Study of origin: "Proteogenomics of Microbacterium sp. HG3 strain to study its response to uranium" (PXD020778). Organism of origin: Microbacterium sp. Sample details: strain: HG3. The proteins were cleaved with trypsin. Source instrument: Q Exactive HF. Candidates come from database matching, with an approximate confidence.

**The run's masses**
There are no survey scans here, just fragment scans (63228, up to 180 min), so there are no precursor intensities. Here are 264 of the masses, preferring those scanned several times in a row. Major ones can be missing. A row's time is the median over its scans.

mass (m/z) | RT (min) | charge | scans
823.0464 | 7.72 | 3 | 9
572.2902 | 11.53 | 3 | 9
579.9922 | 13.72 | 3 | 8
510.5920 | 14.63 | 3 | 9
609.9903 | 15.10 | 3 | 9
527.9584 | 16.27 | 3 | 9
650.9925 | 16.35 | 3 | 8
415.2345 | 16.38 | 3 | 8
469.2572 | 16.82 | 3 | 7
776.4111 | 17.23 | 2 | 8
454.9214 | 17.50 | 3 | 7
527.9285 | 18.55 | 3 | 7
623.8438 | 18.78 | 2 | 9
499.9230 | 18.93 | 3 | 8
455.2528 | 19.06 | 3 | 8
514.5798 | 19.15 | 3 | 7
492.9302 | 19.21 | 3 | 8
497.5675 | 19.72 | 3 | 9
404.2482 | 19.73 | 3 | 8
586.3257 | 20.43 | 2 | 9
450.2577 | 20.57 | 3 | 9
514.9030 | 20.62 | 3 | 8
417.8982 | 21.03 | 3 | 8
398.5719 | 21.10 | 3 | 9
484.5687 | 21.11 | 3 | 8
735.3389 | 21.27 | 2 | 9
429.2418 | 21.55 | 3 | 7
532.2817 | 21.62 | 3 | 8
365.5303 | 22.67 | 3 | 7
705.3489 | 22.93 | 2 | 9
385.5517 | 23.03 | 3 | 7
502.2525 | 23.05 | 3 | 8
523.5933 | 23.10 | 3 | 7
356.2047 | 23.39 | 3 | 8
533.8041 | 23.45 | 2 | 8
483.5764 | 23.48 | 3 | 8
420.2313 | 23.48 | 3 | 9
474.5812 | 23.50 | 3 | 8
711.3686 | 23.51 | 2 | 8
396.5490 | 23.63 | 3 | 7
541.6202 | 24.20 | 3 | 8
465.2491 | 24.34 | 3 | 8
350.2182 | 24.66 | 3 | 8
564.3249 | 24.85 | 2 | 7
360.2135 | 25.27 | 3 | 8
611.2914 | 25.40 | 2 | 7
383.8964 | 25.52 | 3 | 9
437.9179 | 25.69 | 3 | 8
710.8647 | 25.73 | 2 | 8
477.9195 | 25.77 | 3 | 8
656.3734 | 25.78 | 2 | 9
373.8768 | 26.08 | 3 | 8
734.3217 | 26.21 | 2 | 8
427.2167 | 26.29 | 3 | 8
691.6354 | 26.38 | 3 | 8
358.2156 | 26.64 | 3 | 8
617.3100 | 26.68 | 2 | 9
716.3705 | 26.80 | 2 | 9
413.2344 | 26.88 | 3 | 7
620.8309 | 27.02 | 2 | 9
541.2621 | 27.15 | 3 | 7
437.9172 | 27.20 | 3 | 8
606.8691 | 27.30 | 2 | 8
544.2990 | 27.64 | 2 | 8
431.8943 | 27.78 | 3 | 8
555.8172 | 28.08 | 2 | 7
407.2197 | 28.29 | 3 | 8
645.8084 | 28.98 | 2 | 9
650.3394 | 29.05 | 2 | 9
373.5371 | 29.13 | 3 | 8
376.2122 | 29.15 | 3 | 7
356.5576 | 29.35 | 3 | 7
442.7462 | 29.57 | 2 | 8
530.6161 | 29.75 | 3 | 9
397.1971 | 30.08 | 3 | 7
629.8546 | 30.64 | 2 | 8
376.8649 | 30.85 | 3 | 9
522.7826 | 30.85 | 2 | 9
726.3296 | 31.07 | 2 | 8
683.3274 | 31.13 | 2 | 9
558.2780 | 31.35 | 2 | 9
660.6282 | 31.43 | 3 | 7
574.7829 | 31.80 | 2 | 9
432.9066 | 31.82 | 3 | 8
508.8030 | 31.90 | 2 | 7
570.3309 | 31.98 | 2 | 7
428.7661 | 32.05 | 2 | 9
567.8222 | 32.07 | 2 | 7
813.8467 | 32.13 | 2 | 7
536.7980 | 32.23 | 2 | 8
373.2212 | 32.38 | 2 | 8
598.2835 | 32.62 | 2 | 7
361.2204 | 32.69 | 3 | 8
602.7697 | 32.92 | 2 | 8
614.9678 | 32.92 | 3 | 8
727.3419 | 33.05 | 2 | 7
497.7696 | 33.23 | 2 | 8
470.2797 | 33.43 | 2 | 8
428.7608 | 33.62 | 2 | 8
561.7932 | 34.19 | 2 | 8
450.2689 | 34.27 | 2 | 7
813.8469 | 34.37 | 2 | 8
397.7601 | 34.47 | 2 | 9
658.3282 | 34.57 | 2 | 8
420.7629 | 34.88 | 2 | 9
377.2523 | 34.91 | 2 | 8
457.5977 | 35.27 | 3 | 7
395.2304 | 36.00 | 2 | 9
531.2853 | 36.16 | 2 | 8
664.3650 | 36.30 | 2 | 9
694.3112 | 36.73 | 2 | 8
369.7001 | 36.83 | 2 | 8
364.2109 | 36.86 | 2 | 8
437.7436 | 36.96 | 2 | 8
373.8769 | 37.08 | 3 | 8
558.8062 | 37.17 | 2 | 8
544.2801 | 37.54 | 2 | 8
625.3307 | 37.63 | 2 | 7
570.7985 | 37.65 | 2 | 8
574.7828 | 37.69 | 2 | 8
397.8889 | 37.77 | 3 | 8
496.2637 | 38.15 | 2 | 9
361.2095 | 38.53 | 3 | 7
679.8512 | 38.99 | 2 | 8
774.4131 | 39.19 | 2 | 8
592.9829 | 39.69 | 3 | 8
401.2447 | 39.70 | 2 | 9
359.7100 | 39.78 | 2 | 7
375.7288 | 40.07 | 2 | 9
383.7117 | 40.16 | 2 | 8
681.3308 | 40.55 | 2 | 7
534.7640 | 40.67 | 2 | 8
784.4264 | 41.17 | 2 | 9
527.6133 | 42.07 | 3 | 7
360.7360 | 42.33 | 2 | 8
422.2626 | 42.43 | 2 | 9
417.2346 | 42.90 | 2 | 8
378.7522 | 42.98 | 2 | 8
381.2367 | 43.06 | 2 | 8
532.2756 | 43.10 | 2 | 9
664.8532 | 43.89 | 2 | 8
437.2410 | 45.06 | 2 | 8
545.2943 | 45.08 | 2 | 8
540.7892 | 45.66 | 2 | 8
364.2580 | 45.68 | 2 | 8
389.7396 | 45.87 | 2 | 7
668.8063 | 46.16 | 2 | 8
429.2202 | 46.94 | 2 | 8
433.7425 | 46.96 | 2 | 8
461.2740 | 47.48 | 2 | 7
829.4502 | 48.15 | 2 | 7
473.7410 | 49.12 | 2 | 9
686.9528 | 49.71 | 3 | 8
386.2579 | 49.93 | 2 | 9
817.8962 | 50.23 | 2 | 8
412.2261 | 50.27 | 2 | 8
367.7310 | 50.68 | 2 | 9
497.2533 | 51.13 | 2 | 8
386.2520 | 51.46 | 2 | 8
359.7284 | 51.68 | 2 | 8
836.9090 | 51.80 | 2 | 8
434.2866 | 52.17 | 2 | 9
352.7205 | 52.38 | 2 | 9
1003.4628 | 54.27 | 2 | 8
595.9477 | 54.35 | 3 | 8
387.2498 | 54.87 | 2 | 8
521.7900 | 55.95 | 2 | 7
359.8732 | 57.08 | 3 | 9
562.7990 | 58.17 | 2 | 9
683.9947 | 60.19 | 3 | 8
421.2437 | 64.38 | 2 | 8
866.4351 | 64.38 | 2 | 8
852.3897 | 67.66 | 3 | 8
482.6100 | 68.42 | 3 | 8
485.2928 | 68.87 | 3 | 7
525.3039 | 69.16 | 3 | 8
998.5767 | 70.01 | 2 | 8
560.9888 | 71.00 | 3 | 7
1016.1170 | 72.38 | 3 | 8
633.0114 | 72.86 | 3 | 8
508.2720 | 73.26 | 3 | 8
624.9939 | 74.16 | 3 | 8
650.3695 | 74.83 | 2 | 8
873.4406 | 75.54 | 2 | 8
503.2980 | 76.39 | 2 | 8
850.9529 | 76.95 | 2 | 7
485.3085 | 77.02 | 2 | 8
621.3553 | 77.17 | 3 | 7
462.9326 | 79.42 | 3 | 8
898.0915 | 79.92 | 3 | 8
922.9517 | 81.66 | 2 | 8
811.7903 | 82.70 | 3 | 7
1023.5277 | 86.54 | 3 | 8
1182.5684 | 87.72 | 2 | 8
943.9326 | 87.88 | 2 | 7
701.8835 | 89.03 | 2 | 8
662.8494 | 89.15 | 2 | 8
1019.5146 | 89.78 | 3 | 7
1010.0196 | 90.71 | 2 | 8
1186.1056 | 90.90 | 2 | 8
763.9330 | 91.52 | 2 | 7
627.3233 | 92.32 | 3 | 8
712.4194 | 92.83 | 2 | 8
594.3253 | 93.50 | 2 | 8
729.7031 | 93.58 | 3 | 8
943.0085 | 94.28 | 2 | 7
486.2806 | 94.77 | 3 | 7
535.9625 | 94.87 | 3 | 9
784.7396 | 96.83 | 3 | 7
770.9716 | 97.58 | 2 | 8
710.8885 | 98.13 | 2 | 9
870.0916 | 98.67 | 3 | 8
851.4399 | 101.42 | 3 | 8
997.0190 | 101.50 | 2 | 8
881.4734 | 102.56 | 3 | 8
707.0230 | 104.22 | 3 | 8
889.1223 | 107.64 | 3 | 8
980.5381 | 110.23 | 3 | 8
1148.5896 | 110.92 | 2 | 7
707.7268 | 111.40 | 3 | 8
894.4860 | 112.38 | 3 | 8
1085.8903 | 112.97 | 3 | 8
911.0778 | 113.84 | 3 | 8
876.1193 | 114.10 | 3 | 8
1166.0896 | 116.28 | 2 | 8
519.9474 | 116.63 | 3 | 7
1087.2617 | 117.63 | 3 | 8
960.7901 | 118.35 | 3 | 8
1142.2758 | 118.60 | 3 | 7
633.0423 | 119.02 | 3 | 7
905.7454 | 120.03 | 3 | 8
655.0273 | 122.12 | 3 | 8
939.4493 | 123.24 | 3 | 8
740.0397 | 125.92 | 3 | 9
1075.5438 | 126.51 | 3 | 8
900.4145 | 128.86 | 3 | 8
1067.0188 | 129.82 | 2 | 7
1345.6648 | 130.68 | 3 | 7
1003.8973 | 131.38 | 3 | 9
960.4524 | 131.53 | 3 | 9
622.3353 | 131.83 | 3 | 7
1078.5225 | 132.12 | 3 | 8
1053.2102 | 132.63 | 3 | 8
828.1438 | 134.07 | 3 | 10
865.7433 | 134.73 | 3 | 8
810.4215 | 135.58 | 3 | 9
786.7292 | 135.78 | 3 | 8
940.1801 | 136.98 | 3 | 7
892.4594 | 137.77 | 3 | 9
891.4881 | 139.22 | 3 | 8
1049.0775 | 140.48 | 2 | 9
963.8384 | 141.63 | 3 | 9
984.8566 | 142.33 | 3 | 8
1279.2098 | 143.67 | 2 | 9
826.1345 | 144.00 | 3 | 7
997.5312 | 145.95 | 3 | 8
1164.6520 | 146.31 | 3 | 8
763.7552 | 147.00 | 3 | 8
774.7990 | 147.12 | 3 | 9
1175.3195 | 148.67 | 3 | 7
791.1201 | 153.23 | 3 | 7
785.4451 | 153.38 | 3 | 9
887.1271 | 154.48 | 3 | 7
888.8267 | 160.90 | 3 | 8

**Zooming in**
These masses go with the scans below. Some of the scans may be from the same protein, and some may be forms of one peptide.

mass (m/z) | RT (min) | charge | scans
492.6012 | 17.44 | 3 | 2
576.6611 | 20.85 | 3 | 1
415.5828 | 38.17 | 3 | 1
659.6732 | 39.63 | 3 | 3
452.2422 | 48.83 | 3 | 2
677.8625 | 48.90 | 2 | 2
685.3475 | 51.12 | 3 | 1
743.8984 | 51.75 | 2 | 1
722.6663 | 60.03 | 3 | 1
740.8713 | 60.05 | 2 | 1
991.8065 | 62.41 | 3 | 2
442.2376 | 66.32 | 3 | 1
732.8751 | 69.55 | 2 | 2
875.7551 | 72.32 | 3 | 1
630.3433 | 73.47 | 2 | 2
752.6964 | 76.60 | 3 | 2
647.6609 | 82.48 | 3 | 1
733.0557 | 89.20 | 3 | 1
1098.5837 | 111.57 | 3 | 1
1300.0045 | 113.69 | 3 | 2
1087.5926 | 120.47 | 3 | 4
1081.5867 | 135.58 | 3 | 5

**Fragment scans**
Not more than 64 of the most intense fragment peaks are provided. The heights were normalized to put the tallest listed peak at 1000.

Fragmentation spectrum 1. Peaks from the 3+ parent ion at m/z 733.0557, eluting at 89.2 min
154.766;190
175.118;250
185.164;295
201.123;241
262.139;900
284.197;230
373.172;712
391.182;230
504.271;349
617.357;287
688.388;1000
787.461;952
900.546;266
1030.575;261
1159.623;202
Matched peaks: 688.388 [y6+]; 787.461 [y7+]; 262.139 [y2+]; 373.172 [y3-H2O+]; 504.271 [y4+]; 617.357 [y5+]; 900.546 [y8+]; 284.197 [int LVA]; 391.182 [y3+]
Matches:
#1 LGPHRYESVEELVALIEDK (confidence 90%)

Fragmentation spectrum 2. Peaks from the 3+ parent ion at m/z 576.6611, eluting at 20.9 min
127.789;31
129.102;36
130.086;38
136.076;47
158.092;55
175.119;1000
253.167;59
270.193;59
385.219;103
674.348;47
Matched peaks: 175.119 [y1+]; 385.219 [b3+]; 253.167 [b2-NH3+]; 270.193 [b2+]; 158.092 [y1-NH3+]; 674.348 [y6+]
Matches:
#1 LRDLFRPRPVSTDR (confidence 90%)

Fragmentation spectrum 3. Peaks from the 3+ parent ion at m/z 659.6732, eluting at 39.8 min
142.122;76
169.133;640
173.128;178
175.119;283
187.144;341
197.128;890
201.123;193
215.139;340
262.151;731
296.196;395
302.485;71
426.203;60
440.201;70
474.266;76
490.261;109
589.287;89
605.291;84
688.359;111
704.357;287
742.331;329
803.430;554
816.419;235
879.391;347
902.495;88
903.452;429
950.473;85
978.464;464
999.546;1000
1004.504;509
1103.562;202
Matched peaks: 999.546 [y9+]; 197.128 [int VP]; 262.151 [y2+]; 169.133 [int VP-CO]; 803.430 [y7+]; 978.464 [b9+]; 296.196 [int VPV]; 879.391 [b8+]; 742.331 [b7+]; 704.357 [y6+]; 175.119 [y1+]; 490.261 [y4+]; 902.495 [y8+]; 950.473 [a9+]; 605.291 [y5+]; 440.201 [b8++]; 426.203 [b4-NH3+]
Matches:
#1 KGEQPSDHVPVVVDLDSR (confidence 99%)

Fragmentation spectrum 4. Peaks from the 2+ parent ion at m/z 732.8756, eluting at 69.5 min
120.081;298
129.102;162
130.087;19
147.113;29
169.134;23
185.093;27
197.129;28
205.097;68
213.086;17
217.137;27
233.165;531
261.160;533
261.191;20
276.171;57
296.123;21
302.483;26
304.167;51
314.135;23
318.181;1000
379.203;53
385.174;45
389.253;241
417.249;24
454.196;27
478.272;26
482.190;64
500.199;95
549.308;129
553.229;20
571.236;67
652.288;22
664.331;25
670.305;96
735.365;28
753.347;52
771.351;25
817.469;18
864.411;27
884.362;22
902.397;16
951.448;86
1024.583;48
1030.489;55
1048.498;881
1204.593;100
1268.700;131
Matched peaks: 318.181 [b3+]; 1048.498 [y10+]; 261.160 [b2+]; 233.165 [a2+]; 120.081 [imm F]; 389.253 [a4+]; 129.102 [y1-H2O+]; 549.308 [y5+]; 1204.593 [y12+]; 500.199 [int PSEAD]; 951.448 [y9+]; 205.097 [int FG]; 571.236 [int PSEADA]; 1030.489 [y10-H2O+]; 379.203 [y3+]; 304.167 [int FGV]; 385.174 [int PSEA]; 147.113 [y1+]; 197.129 [int VP]; 735.365 [y7+]; 864.411 [y8+]; 185.093 [int PS]; 478.272 [y4+]; 664.331 [y6+]; 417.249 [b4+]; 314.135 [int PSE]; 169.134 [int VP-CO]; 296.123 [int PSE-H2O]; 130.087 [y1-NH3+]
Matches:
#1 IFGVPSEADAVTMK (confidence 99%)

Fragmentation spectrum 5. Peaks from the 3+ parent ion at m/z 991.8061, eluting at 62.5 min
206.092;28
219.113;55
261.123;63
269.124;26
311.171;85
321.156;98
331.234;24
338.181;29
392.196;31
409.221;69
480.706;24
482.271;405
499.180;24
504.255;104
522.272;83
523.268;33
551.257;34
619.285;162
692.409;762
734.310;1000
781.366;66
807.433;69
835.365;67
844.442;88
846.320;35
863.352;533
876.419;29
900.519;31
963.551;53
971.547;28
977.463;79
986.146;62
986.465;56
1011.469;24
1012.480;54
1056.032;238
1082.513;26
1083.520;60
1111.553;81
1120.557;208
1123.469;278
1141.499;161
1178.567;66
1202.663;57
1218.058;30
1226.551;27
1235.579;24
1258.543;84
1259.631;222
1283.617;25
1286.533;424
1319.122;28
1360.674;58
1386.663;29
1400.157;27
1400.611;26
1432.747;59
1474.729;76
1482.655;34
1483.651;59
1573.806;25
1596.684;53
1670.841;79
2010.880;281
Matched peaks: 734.310 [b6+]; 692.409 [y6+]; 863.352 [b7+]; 1286.533 [b10+]; 482.271 [y8++]; 2010.880 [b17+]; 1123.469 [b9+]; 1056.032 [y18++]; 1259.631 [y11-NH3+]; 1120.557 [y19++]; 619.285 [b5+]; 1141.499 [b19++]; 504.255 [b4+]; 321.156 [y2-NH3+]; 844.442 [y15++]; 311.171 [int PVN]; 1258.543 [a10+]; 1111.553 [y19-H2O++]; 1670.841 [y15-NH3+]; 1474.729 [y13-NH3+]; 409.221 [y3+]; 807.433 [y7+]; 261.123 [int PY]; 1483.651 [b12+ isotope]; 1360.674 [y12-NH3+]; 219.113 [b2+]; 1596.684 [b13+]; 846.320 [b7-NH3+]; 1482.655 [b12+]; 392.196 [y3-NH3+]; 338.181 [y2+]; 1400.157 [b24++]; 1226.551 [b21++]; 1573.806 [y14-NH3+]; 480.706 [b8++]; 1235.579 [y21++]
Matches:
#1 FAERDDEPYYPVNTPTDRDGLLAYR (confidence 99%)

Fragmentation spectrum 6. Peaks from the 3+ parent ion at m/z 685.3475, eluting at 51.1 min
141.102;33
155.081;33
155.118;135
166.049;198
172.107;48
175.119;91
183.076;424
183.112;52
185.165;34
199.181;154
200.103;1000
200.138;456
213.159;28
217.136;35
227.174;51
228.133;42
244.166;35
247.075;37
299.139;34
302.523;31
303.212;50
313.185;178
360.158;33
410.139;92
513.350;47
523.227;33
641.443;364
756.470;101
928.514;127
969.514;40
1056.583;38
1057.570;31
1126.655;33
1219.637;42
Matched peaks: 200.103 [b2+]; 183.076 [b2-NH3+]; 641.443 [y5+]; 313.185 [b3+]; 199.181 [int II-CO]; 928.514 [y8+]; 756.470 [y6+]; 410.139 [int MDY]; 227.174 [int II]; 303.212 [y2+]; 172.107 [a2+]; 1219.637 [y10+]; 1056.583 [y9+]; 247.075 [int MD]; 360.158 [int IMD]
Matches:
#1 AQIIMDYYQGDDPLKRK (confidence 90%)
From: Class 1b ribonucleoside-diphosphate reductase subunit beta (nrdF, A0ACD4B3N1, Microbacterium maritypicum)

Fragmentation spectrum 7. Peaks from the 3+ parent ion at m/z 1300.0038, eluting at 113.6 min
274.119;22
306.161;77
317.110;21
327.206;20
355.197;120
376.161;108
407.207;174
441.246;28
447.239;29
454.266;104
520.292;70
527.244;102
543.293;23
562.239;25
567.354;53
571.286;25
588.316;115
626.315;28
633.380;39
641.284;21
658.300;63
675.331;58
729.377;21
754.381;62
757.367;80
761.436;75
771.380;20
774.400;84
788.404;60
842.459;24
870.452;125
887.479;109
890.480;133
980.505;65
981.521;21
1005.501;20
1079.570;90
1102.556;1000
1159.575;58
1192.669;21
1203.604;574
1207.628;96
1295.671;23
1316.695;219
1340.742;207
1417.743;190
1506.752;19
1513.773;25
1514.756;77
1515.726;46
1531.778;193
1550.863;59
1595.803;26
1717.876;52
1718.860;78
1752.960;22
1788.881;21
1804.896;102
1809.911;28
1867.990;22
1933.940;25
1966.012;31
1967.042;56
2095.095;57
Matched peaks: 1102.556 [y9+]; 1203.604 [y10+]; 1316.695 [y11+]; 1340.742 [b11+]; 1531.778 [y13+]; 1417.743 [y12+]; 407.207 [y3+]; 890.480 [y7+]; 870.452 [b7-NH3+]; 355.197 [int PEK]; 588.316 [b5+]; 887.479 [b7+]; 376.161 [int NNF]; 454.266 [int PEKV]; 1804.896 [y15+]; 527.244 [int PLSND]; 774.400 [b6+]; 757.367 [b6-NH3+]; 306.161 [y2+]; 1514.756 [y13-NH3+]; 761.436 [y6+]; 520.292 [y4+]; 1550.863 [b13+]; 1717.876 [y14+]; 633.380 [y5+]; 447.239 [int FWL]; 441.246 [b4+]; 626.315 [int PLSNDV]; 571.286 [b5-NH3+]; 562.239 [int NNFW]; 1513.773 [y13-H2O+]; 274.119 [int SW]; 317.110 [int SND]; 327.206 [b3+]; 1005.501 [y8+]
Matches:
#1 LVNNFWLPEKVPLSNDVQSWNTLTPDEQLLTMR (confidence 99%)
From: Class 1b ribonucleoside-diphosphate reductase subunit beta (nrdF, A0ACD4B3N1, Microbacterium maritypicum)

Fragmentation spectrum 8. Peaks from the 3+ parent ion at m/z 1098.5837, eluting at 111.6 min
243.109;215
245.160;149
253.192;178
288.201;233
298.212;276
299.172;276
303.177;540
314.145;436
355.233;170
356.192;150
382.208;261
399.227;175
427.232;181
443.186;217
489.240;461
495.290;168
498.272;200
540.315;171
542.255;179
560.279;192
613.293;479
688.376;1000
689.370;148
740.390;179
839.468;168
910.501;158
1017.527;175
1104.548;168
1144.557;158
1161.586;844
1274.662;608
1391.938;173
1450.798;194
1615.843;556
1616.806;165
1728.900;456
Matched peaks: 688.376 [y6+]; 1161.586 [y11+]; 1274.662 [y12+]; 1615.843 [y16+]; 303.177 [y2+]; 489.240 [y4+]; 1728.900 [y17+]; 314.145 [int GGQA]; 298.212 [b3+]; 243.109 [int GGQ]; 1450.798 [b15+]; 560.279 [y5+]; 740.390 [b8+]; 1017.527 [y9+]; 540.315 [b6+]; 355.233 [b4+]; 1104.548 [y10+]; 839.468 [b9+]; 910.501 [b10+]; 1144.557 [y11-NH3+]; 356.192 [int IGGQ]
Matches:
#1 ALIGGQAEVAVVDINDLGGNILGSTLDKAGEQR (confidence 99%)

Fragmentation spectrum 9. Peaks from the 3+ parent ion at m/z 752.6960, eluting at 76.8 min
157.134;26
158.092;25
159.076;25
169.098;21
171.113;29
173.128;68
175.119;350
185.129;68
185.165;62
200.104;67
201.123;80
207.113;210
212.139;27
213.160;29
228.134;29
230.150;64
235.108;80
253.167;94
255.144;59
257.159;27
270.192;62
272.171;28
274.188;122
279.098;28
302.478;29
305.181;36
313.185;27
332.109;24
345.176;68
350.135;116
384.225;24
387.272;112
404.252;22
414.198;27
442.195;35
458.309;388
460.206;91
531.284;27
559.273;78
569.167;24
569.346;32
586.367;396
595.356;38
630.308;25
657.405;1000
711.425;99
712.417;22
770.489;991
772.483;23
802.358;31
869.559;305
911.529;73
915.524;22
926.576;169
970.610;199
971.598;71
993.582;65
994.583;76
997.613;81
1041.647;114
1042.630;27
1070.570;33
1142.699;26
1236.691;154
Matched peaks: none made
Matches: unassigned

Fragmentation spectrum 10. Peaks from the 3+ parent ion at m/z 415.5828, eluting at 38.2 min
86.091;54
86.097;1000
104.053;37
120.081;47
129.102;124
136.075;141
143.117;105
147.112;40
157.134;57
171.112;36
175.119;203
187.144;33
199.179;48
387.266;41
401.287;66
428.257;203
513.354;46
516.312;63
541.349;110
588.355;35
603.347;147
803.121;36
Matched peaks: 86.097 [imm L/I]; 175.119 [y1+]; 428.257 [b4+]; 603.347 [y5+]; 541.349 [b5+]; 143.117 [int VA-CO]; 401.287 [y3+]; 516.312 [y4+]; 513.354 [a5+]; 171.112 [int VA]
Matches:
#1 RTVALTSDLIR (confidence 99%)

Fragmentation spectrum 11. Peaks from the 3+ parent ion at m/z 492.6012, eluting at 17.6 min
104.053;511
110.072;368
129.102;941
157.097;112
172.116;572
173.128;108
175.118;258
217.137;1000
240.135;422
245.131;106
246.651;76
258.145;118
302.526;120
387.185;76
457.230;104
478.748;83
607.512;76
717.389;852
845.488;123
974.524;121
Matched peaks: 217.137 [a2+]; 129.102 [int GV-CO]; 717.389 [y7+]; 104.053 [imm M]; 240.135 [int EK-H2O]; 175.118 [y1+]; 845.488 [y8+]; 974.524 [y9+]; 258.145 [int EK]; 157.097 [int GV]; 245.131 [b2+]; 387.185 [int TGVE]
Matches:
#1 MLTGVEKPTSGTVR (confidence 90%)

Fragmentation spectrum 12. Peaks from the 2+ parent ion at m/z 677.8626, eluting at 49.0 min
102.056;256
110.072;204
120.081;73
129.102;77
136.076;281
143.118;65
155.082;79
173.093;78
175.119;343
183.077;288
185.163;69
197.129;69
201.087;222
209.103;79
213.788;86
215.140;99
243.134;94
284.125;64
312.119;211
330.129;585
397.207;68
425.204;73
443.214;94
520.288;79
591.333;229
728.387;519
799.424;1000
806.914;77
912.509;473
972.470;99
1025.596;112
Matched peaks: 799.424 [y7+]; 330.129 [b3+]; 728.387 [y6+]; 912.509 [y8+]; 175.119 [y1+]; 183.077 [b2-H2O+]; 102.056 [a1+]; 591.333 [y5+]; 201.087 [b2+]; 312.119 [b3-H2O+]; 110.072 [imm H]; 1025.596 [y9+]; 215.140 [int LT]; 443.214 [b4+]; 243.134 [int EL]; 209.103 [int AH]; 520.288 [y4+]; 173.093 [a2+]; 425.204 [b4-H2O+]; 197.129 [int LT-H2O]
Matches:
#1 EAELIAHAMLTR (confidence 99%)

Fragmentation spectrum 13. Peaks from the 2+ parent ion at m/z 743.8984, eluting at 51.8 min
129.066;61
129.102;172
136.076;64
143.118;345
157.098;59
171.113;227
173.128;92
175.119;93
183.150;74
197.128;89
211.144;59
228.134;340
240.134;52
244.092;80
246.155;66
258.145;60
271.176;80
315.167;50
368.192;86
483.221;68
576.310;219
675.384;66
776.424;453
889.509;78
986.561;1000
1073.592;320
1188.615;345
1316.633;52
Matched peaks: 986.561 [y10+]; 776.424 [y8+]; 143.118 [a2+]; 1188.615 [y12+]; 228.134 [b3+]; 1073.592 [y11+]; 171.113 [b2+]; 576.310 [y6+]; 129.102 [int GV-CO]; 175.119 [y1+]; 244.092 [int GAD]; 889.509 [y9+]; 183.150 [int PI-CO]; 483.221 [b6-H2O+]; 675.384 [y7+]; 129.066 [int GA]; 157.098 [int GV]; 211.144 [int PI]; 315.167 [int SAGV]
Matches:
#1 GLGADSPITVSSAGVR (confidence 99%)

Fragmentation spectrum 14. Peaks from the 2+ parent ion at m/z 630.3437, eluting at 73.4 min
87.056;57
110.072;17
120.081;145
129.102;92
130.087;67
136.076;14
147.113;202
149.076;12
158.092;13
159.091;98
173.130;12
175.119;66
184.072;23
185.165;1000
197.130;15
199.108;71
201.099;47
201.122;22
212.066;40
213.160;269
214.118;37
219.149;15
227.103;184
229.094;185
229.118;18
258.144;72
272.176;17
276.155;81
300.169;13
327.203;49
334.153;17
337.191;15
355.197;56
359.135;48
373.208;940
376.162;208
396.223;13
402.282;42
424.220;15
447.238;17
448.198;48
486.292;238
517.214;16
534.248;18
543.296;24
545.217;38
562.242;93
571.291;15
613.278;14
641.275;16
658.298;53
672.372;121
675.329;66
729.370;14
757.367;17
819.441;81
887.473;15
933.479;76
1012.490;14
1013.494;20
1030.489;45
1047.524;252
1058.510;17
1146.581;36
Matched peaks: 185.165 [a2+]; 373.208 [y3+]; 213.160 [b2+]; 1047.524 [y8+]; 486.292 [y4+]; 376.162 [int NNF]; 147.113 [y1+]; 229.094 [int NN]; 227.103 [int PE]; 120.081 [imm F]; 672.372 [y5+]; 159.091 [imm W]; 562.242 [int NNFW]; 129.102 [y1-H2O+]; 276.155 [y2+]; 819.441 [y6+]; 933.479 [y7+]; 258.144 [y2-H2O+]; 199.108 [int PE-CO]; 130.087 [y1-NH3+]; 87.056 [imm N]; 355.197 [y3-H2O+]; 327.203 [b3+]; 448.198 [int NFW]; 201.099 [int NN-CO]; 1030.489 [y8-NH3+]; 214.118 [int VN]; 1146.581 [y9+]; 757.367 [b6-NH3+]; 447.238 [int FWL]; 334.153 [int FW]; 272.176 [int WL-CO]; 887.473 [b7+]; 424.220 [b4-NH3+]; 571.291 [b5-NH3+]; 300.169 [int WL]
Matches:
#1 LVNNFWLPEK (confidence 99%)
From: Class 1b ribonucleoside-diphosphate reductase subunit beta (nrdF, A0ACD4B3N1, Microbacterium maritypicum)

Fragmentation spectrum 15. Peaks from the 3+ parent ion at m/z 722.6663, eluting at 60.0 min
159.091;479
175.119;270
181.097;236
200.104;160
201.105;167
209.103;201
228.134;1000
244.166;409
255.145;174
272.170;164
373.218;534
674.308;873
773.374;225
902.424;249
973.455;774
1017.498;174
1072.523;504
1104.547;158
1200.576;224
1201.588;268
Matched peaks: 228.134 [int VQ]; 674.308 [y6+]; 973.455 [y9+]; 373.218 [y3+]; 1072.523 [y10+]; 159.091 [imm W]; 175.119 [y1+]; 1201.588 [y11+ isotope]; 902.424 [y8+]; 773.374 [y7+]; 1200.576 [y11+]; 209.103 [int AH]; 255.145 [y2-NH3+]; 201.105 [a2+]; 272.170 [y2+]
Matches:
#1 MPWEDAHVQVAEVGEDTPR (confidence 99%)

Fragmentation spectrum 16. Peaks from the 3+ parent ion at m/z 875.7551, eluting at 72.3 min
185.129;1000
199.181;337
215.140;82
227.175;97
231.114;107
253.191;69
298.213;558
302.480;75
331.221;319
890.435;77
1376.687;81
Matched peaks: 185.129 [b2+]; 298.213 [b3+]; 199.181 [int IL-CO]; 331.221 [y2+]; 227.175 [int IL]; 890.435 [y8+]
Matches:
#1 AILIDDGSTDETGAIFDNATSADRR via the M+1 peak (confidence 60%)

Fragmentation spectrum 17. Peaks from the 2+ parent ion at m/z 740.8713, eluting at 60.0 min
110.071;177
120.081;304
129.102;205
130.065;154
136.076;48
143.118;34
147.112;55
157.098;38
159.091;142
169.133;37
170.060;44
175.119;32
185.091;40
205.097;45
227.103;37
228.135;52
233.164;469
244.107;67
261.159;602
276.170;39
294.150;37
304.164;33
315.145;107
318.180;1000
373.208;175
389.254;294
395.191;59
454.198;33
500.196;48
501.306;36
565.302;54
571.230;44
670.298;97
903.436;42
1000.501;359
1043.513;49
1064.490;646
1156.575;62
Against scan 4, the neutral mass is about 15.99 Da heavier. Shared peaks include scan 4's b2+, b3+ and y1+. Shifted by that mass: that scan's y3+ to 395.191, y5+ to 565.302, y10+ to 1064.490.
Matched peaks: 318.180 [b3+]; 1064.490 [y10+]; 261.159 [b2+]; 233.164 [a2+]; 120.081 [imm F]; 129.102 [y1-H2O+]; 1156.575 [y12-CH4SO+]; 395.191 [y3+]; 147.112 [y1+]; 565.302 [y5+]; 500.196 [int PSEAD]; 205.097 [int FG]; 571.230 [int PSEADA]; 903.436 [y9-CH4SO+]; 185.091 [int PS]; 157.098 [int GV]; 294.150 [y2+]; 304.164 [int FGV]
Matches:
#1 IFGVPSEADAVTM(+15.99)K (confidence 99%)

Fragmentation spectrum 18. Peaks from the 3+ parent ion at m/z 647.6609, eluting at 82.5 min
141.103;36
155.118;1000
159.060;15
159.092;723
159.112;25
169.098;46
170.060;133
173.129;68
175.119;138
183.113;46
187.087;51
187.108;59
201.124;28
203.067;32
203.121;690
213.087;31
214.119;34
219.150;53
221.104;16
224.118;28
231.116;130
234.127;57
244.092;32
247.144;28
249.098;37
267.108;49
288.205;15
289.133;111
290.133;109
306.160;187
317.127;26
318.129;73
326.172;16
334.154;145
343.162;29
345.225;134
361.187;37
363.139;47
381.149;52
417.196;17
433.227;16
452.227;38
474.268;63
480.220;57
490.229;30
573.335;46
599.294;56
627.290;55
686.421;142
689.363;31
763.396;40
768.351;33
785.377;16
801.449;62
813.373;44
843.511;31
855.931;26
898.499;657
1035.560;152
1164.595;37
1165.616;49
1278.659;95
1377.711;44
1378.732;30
Matched peaks: 159.092 [imm W]; 203.121 [a2+]; 898.499 [y8+]; 306.160 [int WF-CO]; 1035.560 [y9+]; 334.154 [int WF]; 686.421 [y6+]; 175.119 [y1+]; 345.225 [y3+]; 231.116 [b2+]; 290.133 [int MW-CO]; 318.129 [int MW]; 474.268 [y4+]; 801.449 [y7+]; 480.220 [int VNEH]; 219.150 [int FV-CO]; 267.108 [int EH]; 573.335 [y5+]; 1377.711 [y12+]; 361.187 [int FVN]; 249.098 [int EH-H2O]; 1164.595 [y10+]; 214.119 [int VN]; 244.092 [int NE]; 689.363 [y12++]; 213.087 [int PD]; 490.229 [int FVNE]; 343.162 [int VNE]; 247.144 [int FV]; 855.931 [y14++]; 417.196 [b3+]; 433.227 [int WFV]; 326.172 [int PDL]; 288.205 [y2+]
Matches:
#1 VMWFVNEHPDLVEGIR (confidence 99%)
From: 3-hydroxyisobutyryl-CoA hydrolase (MLI01_23410, A0A4Y4B730, Microbacterium maritypicum)

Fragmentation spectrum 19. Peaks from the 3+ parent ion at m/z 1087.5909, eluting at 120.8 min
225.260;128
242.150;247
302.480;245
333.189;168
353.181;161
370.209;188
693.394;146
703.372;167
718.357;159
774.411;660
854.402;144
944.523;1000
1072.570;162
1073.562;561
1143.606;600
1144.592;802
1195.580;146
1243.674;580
Matched peaks: 944.523 [y9+]; 1144.592 [y11+]; 774.411 [y7+]; 1243.674 [y12+]; 1073.562 [y10+]; 242.150 [b2+]; 370.209 [b3+]; 333.189 [y3+]; 703.372 [y6+]; 353.181 [b3-NH3+]; 693.394 [b6-NH3+]
Matches:
#1 QIQLNILEVKNPEADAQLVAQ(+0.98)GIAEQLSAR (confidence 85%)
From: 30S ribosomal protein S3 (rpsC, A0ACD4B4N2, Microbacterium maritypicum)

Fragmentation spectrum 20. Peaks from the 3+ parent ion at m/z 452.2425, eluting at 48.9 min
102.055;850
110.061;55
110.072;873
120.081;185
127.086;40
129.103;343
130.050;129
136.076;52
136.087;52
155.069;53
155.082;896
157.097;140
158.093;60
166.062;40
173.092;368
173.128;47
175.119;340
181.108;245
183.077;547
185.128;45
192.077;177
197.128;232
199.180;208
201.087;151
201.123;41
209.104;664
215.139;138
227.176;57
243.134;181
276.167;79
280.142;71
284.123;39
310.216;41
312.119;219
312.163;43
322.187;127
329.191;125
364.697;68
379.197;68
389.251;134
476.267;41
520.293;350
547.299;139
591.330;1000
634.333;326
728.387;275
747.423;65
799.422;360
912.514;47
Same neutral mass as scan 12, in a different charge state and at about the same time. Recurring here: scan 12's b2+, y1+, y4+, y5+, y6+, y7+ and y8+.
Matched peaks: 591.330 [y5+]; 110.072 [imm H]; 102.055 [a1+]; 209.104 [int AH]; 183.077 [b2-H2O+]; 173.092 [a2+]; 799.422 [y7+]; 520.293 [y4+]; 175.119 [y1+]; 728.387 [y6+]; 181.108 [int AH-CO]; 197.128 [int LT-H2O]; 312.119 [b3-H2O+]; 199.180 [int LI-CO]; 243.134 [int EL]; 201.087 [b2+]; 215.139 [int LT]; 389.251 [y3+]; 322.187 [int IAH]; 276.167 [y2+]; 280.142 [int AHA]; 364.697 [y6++]; 158.093 [y1-NH3+]; 227.176 [int LI]; 912.514 [y8+]; 185.128 [int IA]
Matches:
#1 EAELIAHAMLTR (confidence 99%)

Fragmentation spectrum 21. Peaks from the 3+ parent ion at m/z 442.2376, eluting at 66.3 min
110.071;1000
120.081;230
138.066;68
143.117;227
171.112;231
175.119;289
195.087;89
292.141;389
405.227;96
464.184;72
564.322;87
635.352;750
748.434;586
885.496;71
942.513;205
Matched peaks: 110.071 [imm H]; 635.352 [y5+]; 748.434 [y6+]; 292.141 [int PGH]; 175.119 [y1+]; 171.112 [b2+]; 120.081 [imm F]; 143.117 [a2+]; 942.513 [y8+]; 405.227 [int PGHI]; 195.087 [int GH]; 885.496 [y7+]
Matches:
#1 LGDPGHIAELFR (confidence 99%)

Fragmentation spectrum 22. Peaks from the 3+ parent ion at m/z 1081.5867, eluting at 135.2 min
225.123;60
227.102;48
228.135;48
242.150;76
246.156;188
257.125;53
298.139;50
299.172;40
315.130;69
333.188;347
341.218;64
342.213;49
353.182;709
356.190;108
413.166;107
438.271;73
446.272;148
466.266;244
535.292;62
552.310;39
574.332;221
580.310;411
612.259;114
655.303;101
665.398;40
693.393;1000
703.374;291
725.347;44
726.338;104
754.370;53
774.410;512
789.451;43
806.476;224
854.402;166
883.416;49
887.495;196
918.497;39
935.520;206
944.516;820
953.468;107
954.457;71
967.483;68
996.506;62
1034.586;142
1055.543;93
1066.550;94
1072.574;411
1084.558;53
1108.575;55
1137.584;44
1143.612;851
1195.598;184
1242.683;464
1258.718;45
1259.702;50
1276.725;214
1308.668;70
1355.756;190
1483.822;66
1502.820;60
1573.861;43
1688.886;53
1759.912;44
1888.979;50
Against scan 19, this peptide measures about 18.01 Da lighter. Recurring here: scan 19's y3+, y6+, y7+ and y9+.
Matched peaks: 693.393 [b6+]; 1143.612 [y11+]; 944.516 [y9+]; 353.182 [b3+]; 774.410 [y7+]; 1242.683 [y12+]; 580.310 [b5+]; 1072.574 [y10+]; 333.188 [y3+]; 703.374 [y6+]; 466.266 [b4+]; 806.476 [b7+]; 574.332 [y5+]; 1276.725 [b11+]; 935.520 [b8+]; 887.495 [y8+]; 1355.756 [y13+]; 246.156 [y2+]; 446.272 [y4+]; 1034.586 [b9+]; 612.259 [int PEADAQ]; 356.190 [int QLN]; 413.166 [int PEAD]; 1055.543 [y10-NH3+]; 242.150 [int IQ]; 438.271 [a4+]; 315.130 [int DAQ]; 1483.822 [y14+]; 341.218 [int LNI]; 1502.820 [b13+]; 225.123 [b2+]; 1688.886 [b15+]; 257.125 [int AQG]; 298.139 [int PEA]; 1259.702 [b11-NH3+]; 342.213 [int VKN]; 228.135 [int LN]; 227.102 [int PE]; 1258.718 [b11-H2O+]; 1759.912 [b16+]; 789.451 [b7-NH3+]; 1573.861 [b14+]; 299.172 [int VAQ]; 665.398 [a6+]; 552.310 [a5+]; 918.497 [b8-NH3+]
Matches:
#1 (-17.03)-QIQLNILEVKNPEADAQLVAQGIAEQLSAR (confidence 99%)
From: 30S ribosomal protein S3 (rpsC, A0ACD4B4N2, Microbacterium maritypicum)

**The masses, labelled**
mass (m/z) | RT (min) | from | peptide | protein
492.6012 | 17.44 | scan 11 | MLTGVEKPTSGTVR | -
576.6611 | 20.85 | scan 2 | LRDLFRPRPVSTDR | -
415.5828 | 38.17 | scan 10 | RTVALTSDLIR | -
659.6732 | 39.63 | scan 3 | KGEQPSDHVPVVVDLDSR | -
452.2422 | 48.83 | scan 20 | EAELIAHAMLTR | -
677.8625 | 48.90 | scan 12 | EAELIAHAMLTR | -
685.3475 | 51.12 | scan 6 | AQIIMDYYQGDDPLKRK | nrdF
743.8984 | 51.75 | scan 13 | GLGADSPITVSSAGVR | -
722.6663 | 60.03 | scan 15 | MPWEDAHVQVAEVGEDTPR | -
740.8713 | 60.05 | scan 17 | IFGVPSEADAVTM(+15.99)K | -
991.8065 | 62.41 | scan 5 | FAERDDEPYYPVNTPTDRDGLLAYR | -
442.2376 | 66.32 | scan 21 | LGDPGHIAELFR | -
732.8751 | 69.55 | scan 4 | IFGVPSEADAVTMK | -
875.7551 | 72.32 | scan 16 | AILIDDGSTDETGAIFDNATSADRR via the M+1 peak (uncertain) | -
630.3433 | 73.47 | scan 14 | LVNNFWLPEK | nrdF
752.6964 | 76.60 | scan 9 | unassigned | -
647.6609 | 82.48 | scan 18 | VMWFVNEHPDLVEGIR | 3-hydroxyisobutyryl-CoA hydrolase (A0A4Y4B730)
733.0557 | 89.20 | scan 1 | LGPHRYESVEELVALIEDK | -
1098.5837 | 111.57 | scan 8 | ALIGGQAEVAVVDINDLGGNILGSTLDKAGEQR | -
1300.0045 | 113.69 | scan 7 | LVNNFWLPEKVPLSNDVQSWNTLTPDEQLLTMR | nrdF
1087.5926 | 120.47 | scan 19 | QIQLNILEVKNPEADAQLVAQ(+0.98)GIAEQLSAR | rpsC
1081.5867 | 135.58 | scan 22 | (-17.03)-QIQLNILEVKNPEADAQLVAQGIAEQLSAR | rpsC

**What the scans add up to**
- Scans 6, 7 and 14: 3 peptides of Class 1b ribonucleoside-diphosphate reductase subunit beta (nrdF, A0ACD4B3N1, Microbacterium maritypicum). These scans cover residues 32-64 and 141-157 of its 325 residues.